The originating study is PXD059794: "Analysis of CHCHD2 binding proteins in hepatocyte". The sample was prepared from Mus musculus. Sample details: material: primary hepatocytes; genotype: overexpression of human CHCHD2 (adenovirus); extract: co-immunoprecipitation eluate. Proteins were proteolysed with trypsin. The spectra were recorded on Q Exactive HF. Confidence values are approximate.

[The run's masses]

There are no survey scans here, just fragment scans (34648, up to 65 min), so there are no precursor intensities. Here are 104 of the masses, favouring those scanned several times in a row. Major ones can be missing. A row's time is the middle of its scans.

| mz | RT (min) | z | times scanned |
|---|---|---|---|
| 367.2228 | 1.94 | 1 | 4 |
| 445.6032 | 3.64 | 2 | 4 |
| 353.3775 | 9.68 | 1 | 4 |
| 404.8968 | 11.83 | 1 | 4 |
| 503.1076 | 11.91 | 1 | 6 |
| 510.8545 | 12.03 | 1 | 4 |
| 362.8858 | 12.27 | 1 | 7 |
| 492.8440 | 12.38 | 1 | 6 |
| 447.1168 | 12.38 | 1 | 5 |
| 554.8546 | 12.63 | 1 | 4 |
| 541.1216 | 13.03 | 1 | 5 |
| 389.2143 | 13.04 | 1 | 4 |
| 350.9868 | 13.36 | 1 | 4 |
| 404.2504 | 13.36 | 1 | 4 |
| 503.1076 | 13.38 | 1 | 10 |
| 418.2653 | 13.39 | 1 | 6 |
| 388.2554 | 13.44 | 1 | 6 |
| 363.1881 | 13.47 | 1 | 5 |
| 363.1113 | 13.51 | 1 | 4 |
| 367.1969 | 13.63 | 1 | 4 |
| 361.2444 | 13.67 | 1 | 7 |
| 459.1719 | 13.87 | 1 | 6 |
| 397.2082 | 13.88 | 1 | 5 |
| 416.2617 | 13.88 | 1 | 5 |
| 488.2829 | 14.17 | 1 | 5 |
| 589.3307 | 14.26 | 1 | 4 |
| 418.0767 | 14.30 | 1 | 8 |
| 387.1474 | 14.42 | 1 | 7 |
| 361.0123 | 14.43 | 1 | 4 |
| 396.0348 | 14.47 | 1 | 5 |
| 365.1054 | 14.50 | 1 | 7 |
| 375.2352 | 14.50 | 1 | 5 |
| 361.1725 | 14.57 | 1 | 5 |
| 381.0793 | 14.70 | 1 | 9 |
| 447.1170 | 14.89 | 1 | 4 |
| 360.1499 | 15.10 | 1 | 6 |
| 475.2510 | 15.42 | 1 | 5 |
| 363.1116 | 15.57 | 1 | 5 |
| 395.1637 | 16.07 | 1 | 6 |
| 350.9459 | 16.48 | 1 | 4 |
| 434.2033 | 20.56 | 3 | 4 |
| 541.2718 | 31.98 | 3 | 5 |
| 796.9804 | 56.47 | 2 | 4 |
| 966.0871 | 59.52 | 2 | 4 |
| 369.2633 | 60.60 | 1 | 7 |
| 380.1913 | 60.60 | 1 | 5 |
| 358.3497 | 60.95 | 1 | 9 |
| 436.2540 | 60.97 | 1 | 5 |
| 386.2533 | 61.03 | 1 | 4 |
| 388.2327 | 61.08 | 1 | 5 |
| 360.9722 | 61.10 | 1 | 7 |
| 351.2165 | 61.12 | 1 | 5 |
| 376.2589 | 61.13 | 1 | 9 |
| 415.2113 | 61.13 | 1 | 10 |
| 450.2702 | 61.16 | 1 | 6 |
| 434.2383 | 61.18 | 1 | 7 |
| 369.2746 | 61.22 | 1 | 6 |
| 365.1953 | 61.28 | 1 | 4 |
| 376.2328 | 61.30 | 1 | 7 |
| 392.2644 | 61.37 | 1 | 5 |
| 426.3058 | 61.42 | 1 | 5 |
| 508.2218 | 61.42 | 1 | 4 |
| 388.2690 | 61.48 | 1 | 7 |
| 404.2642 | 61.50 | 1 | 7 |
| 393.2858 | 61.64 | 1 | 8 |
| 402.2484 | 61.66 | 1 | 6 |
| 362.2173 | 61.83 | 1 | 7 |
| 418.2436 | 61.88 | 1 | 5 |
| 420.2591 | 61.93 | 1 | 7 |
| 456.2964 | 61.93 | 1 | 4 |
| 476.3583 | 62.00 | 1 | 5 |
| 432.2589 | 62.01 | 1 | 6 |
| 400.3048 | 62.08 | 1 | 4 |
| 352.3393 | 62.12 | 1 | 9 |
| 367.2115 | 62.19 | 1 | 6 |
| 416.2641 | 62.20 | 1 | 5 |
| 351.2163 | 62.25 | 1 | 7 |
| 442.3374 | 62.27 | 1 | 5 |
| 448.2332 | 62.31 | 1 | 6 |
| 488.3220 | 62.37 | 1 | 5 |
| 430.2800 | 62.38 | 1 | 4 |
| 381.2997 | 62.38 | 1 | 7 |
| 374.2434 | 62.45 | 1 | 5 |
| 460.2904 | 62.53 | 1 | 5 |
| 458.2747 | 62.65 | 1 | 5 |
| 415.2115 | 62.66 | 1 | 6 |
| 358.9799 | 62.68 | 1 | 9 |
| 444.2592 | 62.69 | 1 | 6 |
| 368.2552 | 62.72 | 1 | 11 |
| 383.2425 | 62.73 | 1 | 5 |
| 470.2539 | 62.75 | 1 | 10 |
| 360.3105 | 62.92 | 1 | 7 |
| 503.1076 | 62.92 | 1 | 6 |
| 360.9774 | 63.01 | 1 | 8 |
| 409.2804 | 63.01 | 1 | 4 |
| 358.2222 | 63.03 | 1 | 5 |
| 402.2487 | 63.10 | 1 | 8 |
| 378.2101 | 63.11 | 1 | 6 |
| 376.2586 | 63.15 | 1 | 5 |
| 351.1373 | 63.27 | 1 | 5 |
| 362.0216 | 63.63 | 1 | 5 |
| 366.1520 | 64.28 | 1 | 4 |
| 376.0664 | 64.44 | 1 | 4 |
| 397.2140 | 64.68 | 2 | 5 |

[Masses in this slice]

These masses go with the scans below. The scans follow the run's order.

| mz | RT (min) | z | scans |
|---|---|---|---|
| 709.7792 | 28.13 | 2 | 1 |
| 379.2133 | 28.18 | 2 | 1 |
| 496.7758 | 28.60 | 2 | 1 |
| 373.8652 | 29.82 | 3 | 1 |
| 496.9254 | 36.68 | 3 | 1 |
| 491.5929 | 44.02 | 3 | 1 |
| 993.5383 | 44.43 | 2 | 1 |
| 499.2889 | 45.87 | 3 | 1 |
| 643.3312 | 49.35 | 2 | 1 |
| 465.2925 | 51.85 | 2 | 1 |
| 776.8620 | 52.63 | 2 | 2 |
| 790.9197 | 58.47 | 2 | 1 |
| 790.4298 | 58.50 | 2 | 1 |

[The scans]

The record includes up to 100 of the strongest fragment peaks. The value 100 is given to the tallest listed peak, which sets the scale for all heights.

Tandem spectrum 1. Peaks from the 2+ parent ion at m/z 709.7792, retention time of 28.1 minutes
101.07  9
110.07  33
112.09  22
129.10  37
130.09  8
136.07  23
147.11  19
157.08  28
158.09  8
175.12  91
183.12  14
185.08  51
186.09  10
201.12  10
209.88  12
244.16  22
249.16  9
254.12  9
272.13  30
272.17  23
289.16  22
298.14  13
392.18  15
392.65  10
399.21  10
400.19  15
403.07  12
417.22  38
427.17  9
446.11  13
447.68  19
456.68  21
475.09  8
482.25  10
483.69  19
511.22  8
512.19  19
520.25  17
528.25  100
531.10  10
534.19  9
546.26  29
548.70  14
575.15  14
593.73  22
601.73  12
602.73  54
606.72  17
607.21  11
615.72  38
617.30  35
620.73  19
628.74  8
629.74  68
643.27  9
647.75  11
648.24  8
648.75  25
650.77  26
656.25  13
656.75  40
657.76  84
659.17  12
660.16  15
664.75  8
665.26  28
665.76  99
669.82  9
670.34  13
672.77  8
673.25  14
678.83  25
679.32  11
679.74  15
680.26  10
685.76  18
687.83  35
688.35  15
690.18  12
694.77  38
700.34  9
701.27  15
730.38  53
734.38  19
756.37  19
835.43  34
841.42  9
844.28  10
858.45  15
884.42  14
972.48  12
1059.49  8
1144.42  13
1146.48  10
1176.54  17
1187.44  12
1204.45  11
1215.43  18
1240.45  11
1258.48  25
Fragment assignments: no assignments
Call: none found

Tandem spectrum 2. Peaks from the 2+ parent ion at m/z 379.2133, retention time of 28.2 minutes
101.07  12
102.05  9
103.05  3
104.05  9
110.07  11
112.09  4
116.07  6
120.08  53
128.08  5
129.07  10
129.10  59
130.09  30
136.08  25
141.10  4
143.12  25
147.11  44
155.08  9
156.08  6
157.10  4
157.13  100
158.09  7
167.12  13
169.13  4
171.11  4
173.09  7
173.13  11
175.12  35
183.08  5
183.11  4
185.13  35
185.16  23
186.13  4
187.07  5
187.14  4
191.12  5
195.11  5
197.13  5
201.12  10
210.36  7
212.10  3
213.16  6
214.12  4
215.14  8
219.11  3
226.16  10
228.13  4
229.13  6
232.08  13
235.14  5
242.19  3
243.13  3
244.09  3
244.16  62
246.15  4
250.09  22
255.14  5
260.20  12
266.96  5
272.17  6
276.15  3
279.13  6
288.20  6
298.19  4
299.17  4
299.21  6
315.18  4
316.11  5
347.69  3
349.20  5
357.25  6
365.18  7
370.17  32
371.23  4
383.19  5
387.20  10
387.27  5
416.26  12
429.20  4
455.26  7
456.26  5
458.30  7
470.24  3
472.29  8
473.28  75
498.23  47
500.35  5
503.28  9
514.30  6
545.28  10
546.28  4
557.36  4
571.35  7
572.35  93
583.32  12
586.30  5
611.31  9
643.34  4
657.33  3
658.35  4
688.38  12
Fragment assignments: y(1) +K (147.11) | y(2) +L (260.20) | b(4) (370.17) | b(5) +Q (498.23) | b(6) +L (611.31) | y(1)-H2O (129.10) | y(1)-NH3 (130.09) | y(2)-H2O (242.19) | a(1) (101.07) | a(2) (158.09) | a(3) (255.14) | a(5) (470.24) | a(6) (583.32)
Call: QGPSQLK
Estimated confidence: fair, 75%
Could also be: SQPGQLK (speculative, 10%)
More than one peptide fits the precursor and some of the fragments.

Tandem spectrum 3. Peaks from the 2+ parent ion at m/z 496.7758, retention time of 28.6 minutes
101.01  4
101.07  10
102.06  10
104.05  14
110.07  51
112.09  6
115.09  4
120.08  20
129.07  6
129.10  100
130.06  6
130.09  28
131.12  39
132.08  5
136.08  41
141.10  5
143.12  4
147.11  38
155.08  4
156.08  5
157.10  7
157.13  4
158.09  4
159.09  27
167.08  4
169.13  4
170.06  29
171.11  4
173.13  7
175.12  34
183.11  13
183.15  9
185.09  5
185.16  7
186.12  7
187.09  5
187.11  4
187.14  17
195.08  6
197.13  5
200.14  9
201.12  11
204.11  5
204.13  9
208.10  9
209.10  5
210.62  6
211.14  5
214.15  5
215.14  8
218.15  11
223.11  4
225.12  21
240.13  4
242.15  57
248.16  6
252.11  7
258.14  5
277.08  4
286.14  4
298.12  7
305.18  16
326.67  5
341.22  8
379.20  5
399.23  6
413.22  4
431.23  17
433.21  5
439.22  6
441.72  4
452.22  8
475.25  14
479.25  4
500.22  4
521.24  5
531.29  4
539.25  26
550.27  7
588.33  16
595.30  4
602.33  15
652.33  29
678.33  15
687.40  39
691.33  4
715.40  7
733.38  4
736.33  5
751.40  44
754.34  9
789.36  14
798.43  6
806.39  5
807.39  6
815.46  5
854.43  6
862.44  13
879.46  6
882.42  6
Fragment assignments: y(1) +K (147.11) | y(2) +G (204.13) | y(3) +T (305.18) | y(4) +M[+15.9949] (452.22) | y(5) +S (539.25) | y(6) +L (652.33) | y(6)++ (326.67) | y(7) +V (751.40) | y(8) +Q (879.46) | b(2) +IQ (242.15) | b(3) +V (341.22) | y(1)-H2O (129.10) | y(1)-NH3 (130.09) | y(2)-H2O (186.12) | y(2)-NH3 (187.11) | y(5)-CH4SO (475.25) | y(5)-H2O (521.24) | y(6)-CH4SO (588.33) | y(7)-CH4SO (687.40) | y(8)-CH4SO (815.46) | y(8)-NH3 (862.44) | y(8)-H2O++ (431.23) | b(2)-NH3 (225.12) | a(2) (214.15) | imm Q (101.07) | imm M (104.05)
Call: IQVLSM[+15.9949]TGK
Estimated confidence: firm, 99%
Could also be: nothing close

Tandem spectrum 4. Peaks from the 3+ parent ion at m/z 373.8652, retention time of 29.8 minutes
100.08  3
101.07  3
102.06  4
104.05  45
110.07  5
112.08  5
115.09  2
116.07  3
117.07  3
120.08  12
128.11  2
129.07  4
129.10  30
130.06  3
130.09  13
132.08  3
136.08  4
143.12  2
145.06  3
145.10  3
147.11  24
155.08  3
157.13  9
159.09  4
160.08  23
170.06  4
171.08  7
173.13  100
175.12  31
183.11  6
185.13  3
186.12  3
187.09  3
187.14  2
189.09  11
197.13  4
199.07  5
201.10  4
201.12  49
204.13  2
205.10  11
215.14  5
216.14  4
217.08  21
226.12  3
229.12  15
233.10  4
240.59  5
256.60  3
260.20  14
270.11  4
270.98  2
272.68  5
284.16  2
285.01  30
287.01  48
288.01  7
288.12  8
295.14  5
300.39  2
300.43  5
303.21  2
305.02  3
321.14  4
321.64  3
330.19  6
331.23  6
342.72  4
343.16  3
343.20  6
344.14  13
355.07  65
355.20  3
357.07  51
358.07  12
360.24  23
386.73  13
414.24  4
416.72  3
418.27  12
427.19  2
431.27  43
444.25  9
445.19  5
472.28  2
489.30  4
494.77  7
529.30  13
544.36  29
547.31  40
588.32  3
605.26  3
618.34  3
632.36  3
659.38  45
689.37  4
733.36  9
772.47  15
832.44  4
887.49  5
Fragment assignments: y(1) +R (175.12) | b(4) (431.27) | b(5) +L (544.36) | b(6) +D (659.38) | a(2) (143.12) | imm F (120.08)
Call: AVFILDNDGR
Estimated confidence: tentative, 60%
Could also be: nothing close

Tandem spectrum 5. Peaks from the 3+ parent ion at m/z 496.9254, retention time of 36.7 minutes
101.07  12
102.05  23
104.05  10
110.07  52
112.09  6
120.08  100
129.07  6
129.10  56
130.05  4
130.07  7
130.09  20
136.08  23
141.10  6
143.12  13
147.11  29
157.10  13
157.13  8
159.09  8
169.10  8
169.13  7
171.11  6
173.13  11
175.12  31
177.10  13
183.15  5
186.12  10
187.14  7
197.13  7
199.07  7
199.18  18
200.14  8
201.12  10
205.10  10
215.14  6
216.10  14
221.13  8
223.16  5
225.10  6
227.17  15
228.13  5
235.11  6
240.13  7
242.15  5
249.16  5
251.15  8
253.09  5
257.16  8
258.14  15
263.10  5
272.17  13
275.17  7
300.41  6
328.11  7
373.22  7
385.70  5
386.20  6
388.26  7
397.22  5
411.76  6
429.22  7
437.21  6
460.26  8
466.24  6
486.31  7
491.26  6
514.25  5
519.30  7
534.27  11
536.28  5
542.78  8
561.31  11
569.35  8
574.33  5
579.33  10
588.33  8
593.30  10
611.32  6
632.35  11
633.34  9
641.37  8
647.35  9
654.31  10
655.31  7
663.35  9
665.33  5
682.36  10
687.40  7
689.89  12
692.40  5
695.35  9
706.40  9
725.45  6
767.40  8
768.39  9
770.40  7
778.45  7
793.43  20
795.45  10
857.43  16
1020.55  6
Fragment assignments: y(1) +R (175.12) | y(2) +P (272.17) | y(3) +T (373.22) | y(4) +L (486.31) | y(5) +M[+15.9949] (633.34) | y(6) +H (770.40) | y(6)++ (385.70) | y(7) +S (857.43) | y(7)++ (429.22) | y(9)++ +NI (542.78) | y(10)++ +T (593.30) | y(12)++ +GF (695.35) | b(2) +VG (157.10) | y(6)-CH4SO (706.40) | y(7)-CH4SO (793.43) | y(7)-CH4SO++ (397.22) | y(9)-CH4SO (1020.55) | y(9)-NH3++ (534.27) | y(10)-CH4SO++ (561.31) | y(12)-CH4SO++ (663.35) | a(2) (129.10) | parent-NH3+++ (491.26) | imm M (104.05) | imm H (110.07) | imm R-NH3 (112.09) | imm F (120.08)
Call: VGFTNISHM[+15.9949]LTPR
Estimated confidence: firm, 99%
Could also be: nothing close

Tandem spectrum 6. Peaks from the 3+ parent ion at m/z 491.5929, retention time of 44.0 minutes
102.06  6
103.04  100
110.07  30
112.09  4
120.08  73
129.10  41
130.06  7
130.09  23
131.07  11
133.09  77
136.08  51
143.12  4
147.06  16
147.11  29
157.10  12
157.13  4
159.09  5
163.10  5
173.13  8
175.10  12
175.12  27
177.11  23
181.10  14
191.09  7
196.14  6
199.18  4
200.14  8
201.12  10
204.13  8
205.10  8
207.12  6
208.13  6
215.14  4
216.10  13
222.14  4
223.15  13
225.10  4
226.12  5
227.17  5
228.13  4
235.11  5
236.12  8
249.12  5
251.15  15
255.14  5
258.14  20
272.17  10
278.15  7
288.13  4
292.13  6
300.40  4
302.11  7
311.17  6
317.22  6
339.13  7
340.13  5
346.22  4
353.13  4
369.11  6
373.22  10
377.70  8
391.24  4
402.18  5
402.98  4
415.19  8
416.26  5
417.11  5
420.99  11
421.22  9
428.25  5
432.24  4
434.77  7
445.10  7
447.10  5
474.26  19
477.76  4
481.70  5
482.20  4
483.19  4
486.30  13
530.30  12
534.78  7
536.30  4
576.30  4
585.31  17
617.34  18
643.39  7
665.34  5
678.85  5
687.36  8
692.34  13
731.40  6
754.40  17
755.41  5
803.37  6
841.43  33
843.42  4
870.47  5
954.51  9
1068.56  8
Against scan 5, this peptide measures about 16.00 Da lighter. Shared peaks include scan 5's b(2), y(1), y(2), y(3) and y(4). Moved by the same mass, divided by the ion's charge: that scan's y(5) to 617.34, y(6) to 754.40, y(6)++ to 377.70, y(7) to 841.43, y(7)++ to 421.22.
Fragment assignments: y(1) +R (175.12) | y(2) +P (272.17) | y(3) +T (373.22) | y(4) +L (486.30) | y(5) +M (617.34) | y(6) +H (754.40) | y(6)++ (377.70) | y(7) +S (841.43) | y(7)++ (421.22) | y(8) +I (954.51) | y(8)++ (477.76) | y(9) +N (1068.56) | y(9)++ (534.78) | y(10)++ +T (585.31) | b(2) +VG (157.10) | y(2)-NH3 (255.14) | y(10)-H2O++ (576.30) | a(2) (129.10) | imm H (110.07) | imm R-NH3 (112.09) | imm F (120.08)
Call: VGFTNISHMLTPR
Estimated confidence: firm, 99%
Could also be: nothing close
Probably mixed in: HLLWDLGK, charge 2, m/z 491.28; its peaks: y(1) (147.11) | y(2) (204.13) | b(2) (251.15) | y(3) (317.22) | y(4) (432.24) | b(5) (665.34) | y(6) (731.40)

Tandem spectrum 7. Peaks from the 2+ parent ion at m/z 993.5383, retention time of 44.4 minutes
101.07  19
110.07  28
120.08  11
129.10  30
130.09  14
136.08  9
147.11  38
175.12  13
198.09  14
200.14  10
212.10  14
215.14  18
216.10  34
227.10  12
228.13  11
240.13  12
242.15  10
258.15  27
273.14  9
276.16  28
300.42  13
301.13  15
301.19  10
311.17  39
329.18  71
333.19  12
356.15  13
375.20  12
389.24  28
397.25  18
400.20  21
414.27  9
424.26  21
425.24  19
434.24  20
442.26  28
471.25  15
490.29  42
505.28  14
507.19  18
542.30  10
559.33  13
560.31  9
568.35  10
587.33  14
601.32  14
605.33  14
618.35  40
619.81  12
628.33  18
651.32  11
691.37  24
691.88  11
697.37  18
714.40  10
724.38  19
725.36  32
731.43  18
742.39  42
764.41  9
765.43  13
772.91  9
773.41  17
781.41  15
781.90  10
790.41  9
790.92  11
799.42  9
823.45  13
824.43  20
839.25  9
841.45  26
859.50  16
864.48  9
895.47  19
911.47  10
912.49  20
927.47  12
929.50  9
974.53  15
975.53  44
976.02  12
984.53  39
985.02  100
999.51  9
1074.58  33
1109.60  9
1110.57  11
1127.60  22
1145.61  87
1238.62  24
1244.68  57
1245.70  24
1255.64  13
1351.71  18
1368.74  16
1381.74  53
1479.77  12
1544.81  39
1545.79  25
Fragment assignments: y(1) +K (147.11) | y(2) +E (276.16) | y(3) +L (389.24) | y(4) +T (490.29) | y(5) +Q (618.35) | y(6) +I (731.43) | y(7) +Q (859.50) | y(9) +SQ (1074.58) | y(10) +A (1145.61) | y(11) +V (1244.68) | y(12) +H (1381.74) | y(12)++ (691.37) | y(13) +Y (1544.81) | y(13)++ (772.91) | y(16)++ +SLI (929.50) | b(2) +QS (216.10) | b(3) +L (329.18) | b(4) +I (442.26) | b(5) +Y (605.33) | b(6) +H (742.39) | b(7) +V (841.45) | b(8) +A (912.49) | b(9) +S (999.51) | b(10) +Q (1127.60) | b(11) +Q (1255.64) | b(11)++ (628.33) | b(12) +I (1368.74) | b(14)++ +QT (799.42) | y(1)-H2O (129.10) | y(1)-NH3 (130.09) | y(2)-H2O (258.15) | y(5)-NH3 (601.32) | y(6)-NH3 (714.40) | b(2)-H2O (198.09) | b(3)-H2O (311.17) | b(4)-H2O (424.26) | b(4)-NH3 (425.24) | b(5)-H2O (587.33) | b(6)-H2O (724.38) | b(6)-NH3 (725.36) | b(7)-H2O (823.45) | b(7)-NH3 (824.43) | b(8)-NH3 (895.47) | b(10)-NH3 (1110.57) | b(11)-NH3 (1238.62) | b(11)-NH3++ (619.81) | b(12)-NH3 (1351.71) | b(13)-NH3 (1479.77) | b(14)-H2O++ (790.41) | b(14)-NH3++ (790.92) | b(16)-H2O++ (911.47) | a(1) (101.07) | a(3) (301.19) | a(4) (414.27) | parent-H2O++ (984.53) | parent-NH3++ (985.02) | internal-TL (215.14) | internal-QI (242.15) | internal-YH-CO (273.14) | internal-YH (301.13) | internal-YHV (400.20) | internal-QIQT (471.25) | imm H (110.07) | imm Y (136.08) | y(13)++ isotope (773.41)
Call: QSLIYHVASQQIQTLEK
Estimated confidence: firm, 99%
Could also be: nothing close

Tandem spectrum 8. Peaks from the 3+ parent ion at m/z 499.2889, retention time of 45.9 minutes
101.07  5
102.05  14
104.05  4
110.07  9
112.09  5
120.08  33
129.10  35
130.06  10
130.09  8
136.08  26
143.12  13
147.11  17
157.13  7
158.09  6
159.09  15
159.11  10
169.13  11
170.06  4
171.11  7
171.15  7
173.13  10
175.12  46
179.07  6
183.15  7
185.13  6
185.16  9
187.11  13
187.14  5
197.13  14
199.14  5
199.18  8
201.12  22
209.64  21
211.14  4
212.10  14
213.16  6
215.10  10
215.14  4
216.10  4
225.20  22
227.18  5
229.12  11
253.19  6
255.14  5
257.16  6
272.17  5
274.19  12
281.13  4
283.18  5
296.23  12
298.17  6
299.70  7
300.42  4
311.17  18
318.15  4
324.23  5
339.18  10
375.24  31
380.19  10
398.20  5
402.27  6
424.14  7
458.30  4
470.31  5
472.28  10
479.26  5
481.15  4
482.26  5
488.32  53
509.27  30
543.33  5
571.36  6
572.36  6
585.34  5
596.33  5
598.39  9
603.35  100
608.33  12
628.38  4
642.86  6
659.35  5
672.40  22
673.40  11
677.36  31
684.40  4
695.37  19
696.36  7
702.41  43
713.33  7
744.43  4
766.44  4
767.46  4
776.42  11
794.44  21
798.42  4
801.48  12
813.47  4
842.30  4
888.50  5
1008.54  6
Fragment assignments: no assignments
Call: none found

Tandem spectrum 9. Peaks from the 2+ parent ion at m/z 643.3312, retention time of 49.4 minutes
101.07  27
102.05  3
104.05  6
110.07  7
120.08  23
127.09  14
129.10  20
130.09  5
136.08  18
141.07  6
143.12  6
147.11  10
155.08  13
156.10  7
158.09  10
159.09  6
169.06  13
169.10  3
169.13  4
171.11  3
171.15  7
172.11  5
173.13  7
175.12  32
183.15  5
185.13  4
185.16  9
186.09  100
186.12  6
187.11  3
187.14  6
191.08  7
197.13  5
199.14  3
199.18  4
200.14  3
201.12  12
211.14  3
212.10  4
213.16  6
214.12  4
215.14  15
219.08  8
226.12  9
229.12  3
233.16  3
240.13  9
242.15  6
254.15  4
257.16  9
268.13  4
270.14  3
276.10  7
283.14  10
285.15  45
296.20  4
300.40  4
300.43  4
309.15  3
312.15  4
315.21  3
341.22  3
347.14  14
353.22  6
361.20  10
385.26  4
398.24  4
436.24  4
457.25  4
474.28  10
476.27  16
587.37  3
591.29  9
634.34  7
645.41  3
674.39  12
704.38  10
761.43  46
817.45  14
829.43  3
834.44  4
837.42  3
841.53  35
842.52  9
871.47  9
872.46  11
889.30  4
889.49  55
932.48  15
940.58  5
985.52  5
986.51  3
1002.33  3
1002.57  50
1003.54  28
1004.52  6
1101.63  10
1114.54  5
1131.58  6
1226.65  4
Fragment assignments: y(1) +R (175.12) | y(4) +AVM (476.27) | y(5) +D (591.29) | y(6) +I (704.38) | y(7) +L (817.45) | y(8) +D (932.48) | y(9) +A (1003.54) | y(10) +Q (1131.58) | b(2) +GP (155.08) | b(3) +Q (283.14) | y(1)-NH3 (158.09) | y(9)-H2O (985.52) | y(9)-NH3 (986.51) | y(10)-NH3 (1114.54) | a(2) (127.09) | imm Q (101.07) | imm M (104.05)
Call: GPQADLIDAVMR
Estimated confidence: firm, 99%
Could also be: nothing close
Probably mixed in: ANVLQSSILWR, charge 2, m/z 643.87; its peaks: b(2) (186.09) | b(3) (285.15) | y(2) (361.20) | b(4) (398.24) | y(3) (474.28) | y(4) (587.37) | y(5) (674.39) | y(6) (761.43) | y(7) (889.49) | y(8) (1002.57)

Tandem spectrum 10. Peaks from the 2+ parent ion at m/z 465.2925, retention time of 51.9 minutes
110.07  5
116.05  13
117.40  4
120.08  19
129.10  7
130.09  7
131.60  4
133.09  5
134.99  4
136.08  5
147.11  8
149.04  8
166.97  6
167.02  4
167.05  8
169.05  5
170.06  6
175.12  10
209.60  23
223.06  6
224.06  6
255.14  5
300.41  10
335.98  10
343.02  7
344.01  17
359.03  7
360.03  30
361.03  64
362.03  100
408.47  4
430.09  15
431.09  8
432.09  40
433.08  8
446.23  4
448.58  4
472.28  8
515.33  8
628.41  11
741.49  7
Fragment assignments: y(1) +R (175.12) | y(5) (515.33) | y(6) +L (628.41) | y(7) +L (741.49)
Call: TSLLGLAVR
Estimated confidence: good, 85%
Could also be: nothing close

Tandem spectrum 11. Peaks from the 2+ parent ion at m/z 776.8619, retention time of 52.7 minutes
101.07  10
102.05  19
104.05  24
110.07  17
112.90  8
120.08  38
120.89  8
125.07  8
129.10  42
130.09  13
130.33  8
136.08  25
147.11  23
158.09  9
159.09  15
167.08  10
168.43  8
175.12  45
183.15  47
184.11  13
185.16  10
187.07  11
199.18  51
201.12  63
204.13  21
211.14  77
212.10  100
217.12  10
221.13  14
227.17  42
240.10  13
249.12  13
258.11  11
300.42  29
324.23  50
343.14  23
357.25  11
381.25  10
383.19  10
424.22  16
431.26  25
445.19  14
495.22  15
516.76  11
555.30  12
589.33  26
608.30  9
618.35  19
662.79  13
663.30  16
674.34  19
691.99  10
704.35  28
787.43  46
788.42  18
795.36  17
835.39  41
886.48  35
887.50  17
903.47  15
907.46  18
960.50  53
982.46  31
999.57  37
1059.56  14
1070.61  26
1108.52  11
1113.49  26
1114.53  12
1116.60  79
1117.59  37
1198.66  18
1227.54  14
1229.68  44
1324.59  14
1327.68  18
Fragment assignments: y(1) +K (147.11) | y(2) +G (204.13) | y(5) +GGL (431.26) | y(7) +SA (589.33) | y(8) +D (704.35) | y(9) +M (835.39) | y(10) +F (982.46) | y(11) +M (1113.49) | y(12) +N (1227.54) | y(13) +P (1324.59) | y(1)-H2O (129.10) | y(1)-NH3 (130.09) | a(2) (201.12) | internal-PNM (343.14) | imm M (104.05) | imm F (120.08)
Call: DIPNMFMDSAGGLGK
Estimated confidence: firm, 99%
Could also be: nothing close
Probably mixed in: LLEQALVIEEQLR, charge 2, m/z 777.45; its peaks: y(1) (175.12) | b(2) (227.17) | y(5) (674.34) | y(6) (787.43) | y(8) (999.57) | y(9) (1070.61) | y(10) (1198.66)

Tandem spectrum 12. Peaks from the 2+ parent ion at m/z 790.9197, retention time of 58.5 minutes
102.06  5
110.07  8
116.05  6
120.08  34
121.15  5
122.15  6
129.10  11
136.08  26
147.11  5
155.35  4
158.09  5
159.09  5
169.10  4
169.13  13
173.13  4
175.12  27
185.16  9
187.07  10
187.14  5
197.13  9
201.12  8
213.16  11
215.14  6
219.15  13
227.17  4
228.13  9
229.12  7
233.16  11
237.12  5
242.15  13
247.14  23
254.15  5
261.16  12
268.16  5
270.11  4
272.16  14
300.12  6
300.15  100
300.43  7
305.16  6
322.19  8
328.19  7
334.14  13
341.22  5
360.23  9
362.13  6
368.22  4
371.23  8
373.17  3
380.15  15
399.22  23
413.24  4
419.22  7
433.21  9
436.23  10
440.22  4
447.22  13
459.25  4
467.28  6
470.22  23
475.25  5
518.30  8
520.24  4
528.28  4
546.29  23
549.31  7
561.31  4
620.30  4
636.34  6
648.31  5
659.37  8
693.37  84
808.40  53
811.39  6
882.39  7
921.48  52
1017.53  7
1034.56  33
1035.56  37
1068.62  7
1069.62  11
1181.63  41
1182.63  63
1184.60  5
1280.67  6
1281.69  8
Fragment assignments: y(1) +R (175.12) | y(2) +F (322.19) | y(3) +N (436.23) | y(4) +I (549.31) | y(5) +S (636.34) | y(6) +G (693.37) | y(7) +D (808.40) | y(8) +L (921.48) | y(9) +L (1034.56) | y(10) +F (1181.63) | b(2) +AD (187.07) | b(3) +I (300.15) | b(4) +V (399.22) | b(5) +F (546.29) | b(6) +L (659.37) | y(1)-NH3 (158.09) | y(2)-NH3 (305.16) | y(9)-NH3 (1017.53) | b(5)-H2O (528.28) | a(4) (371.23) | a(5) (518.30) | internal-SI-CO (173.13) | internal-IV-CO (185.16) | internal-SI (201.12) | internal-IV (213.16) | internal-VF-CO (219.15) | internal-LL (227.17) | internal-IN (228.13) | internal-DI (229.12) | internal-FL-CO (233.16) | internal-VF (247.14) | internal-FL (261.16) | internal-DIV (328.19) | internal-IVF (360.23) | internal-LDGS (373.17) | internal-DIVF (475.25) | imm F (120.08) | y(9) isotope (1035.56) | y(10) isotope (1182.63)
Call: ADIVFLLDGSINFR selected as M+1
Estimated confidence: good, 90%
Could also be: nothing close

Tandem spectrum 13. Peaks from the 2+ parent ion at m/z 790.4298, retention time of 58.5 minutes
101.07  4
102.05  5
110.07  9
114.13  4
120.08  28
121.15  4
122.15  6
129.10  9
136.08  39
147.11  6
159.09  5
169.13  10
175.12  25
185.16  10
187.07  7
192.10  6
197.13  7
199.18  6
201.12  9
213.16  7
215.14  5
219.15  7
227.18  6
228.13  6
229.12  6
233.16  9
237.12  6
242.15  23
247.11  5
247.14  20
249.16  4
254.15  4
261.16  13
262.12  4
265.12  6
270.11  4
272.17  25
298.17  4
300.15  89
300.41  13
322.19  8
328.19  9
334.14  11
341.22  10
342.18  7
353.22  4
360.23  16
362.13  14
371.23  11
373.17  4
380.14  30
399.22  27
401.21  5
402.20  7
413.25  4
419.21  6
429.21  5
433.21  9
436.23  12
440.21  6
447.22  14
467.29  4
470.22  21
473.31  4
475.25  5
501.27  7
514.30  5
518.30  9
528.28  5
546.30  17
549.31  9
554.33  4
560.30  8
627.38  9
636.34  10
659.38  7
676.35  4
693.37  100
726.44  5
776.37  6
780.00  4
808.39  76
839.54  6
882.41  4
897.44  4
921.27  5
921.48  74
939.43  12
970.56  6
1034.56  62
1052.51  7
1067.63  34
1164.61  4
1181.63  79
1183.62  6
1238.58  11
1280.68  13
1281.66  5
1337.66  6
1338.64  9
Fragment assignments: y(1) +R (175.12) | y(2) +F (322.19) | y(3) +N (436.23) | y(4) +I (549.31) | y(5) +S (636.34) | y(6) +G (693.37) | y(7) +D (808.39) | y(8) +L (921.48) | y(9) +L (1034.56) | y(10) +F (1181.63) | b(2) +AD (187.07) | b(3) +I (300.15) | b(4) +V (399.22) | b(6) +FL (659.38) | y(3)-NH3 (419.21) | b(5)-H2O (528.28) | a(4) (371.23) | internal-IV-CO (185.16) | internal-LL-CO (199.18) | internal-SI (201.12) | internal-IV (213.16) | internal-VF-CO (219.15) | internal-LL (227.18) | internal-IN (228.13) | internal-DI (229.12) | internal-FL-CO (233.16) | internal-VF (247.14) | internal-FL (261.16) | internal-NF (262.12) | internal-DIV (328.19) | internal-IVF (360.23) | internal-LDGS (373.17) | internal-DIVF (475.25) | imm F (120.08)
Call: ADIVFLLDGSINFR
Estimated confidence: firm, 99%
Could also be: nothing close

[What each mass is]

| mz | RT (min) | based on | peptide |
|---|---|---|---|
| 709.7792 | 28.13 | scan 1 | unassigned |
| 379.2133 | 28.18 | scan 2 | QGPSQLK (uncertain) |
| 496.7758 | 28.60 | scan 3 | IQVLSM[+15.9949]TGK |
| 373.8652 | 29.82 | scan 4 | AVFILDNDGR (uncertain) |
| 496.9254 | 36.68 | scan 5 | VGFTNISHM[+15.9949]LTPR |
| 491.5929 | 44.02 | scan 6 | VGFTNISHMLTPR |
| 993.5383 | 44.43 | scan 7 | QSLIYHVASQQIQTLEK |
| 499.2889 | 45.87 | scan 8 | unassigned |
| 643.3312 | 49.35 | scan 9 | GPQADLIDAVMR |
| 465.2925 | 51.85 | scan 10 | TSLLGLAVR |
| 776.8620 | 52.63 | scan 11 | DIPNMFMDSAGGLGK |
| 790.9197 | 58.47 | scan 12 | ADIVFLLDGSINFR selected as M+1 |
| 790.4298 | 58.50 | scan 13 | ADIVFLLDGSINFR |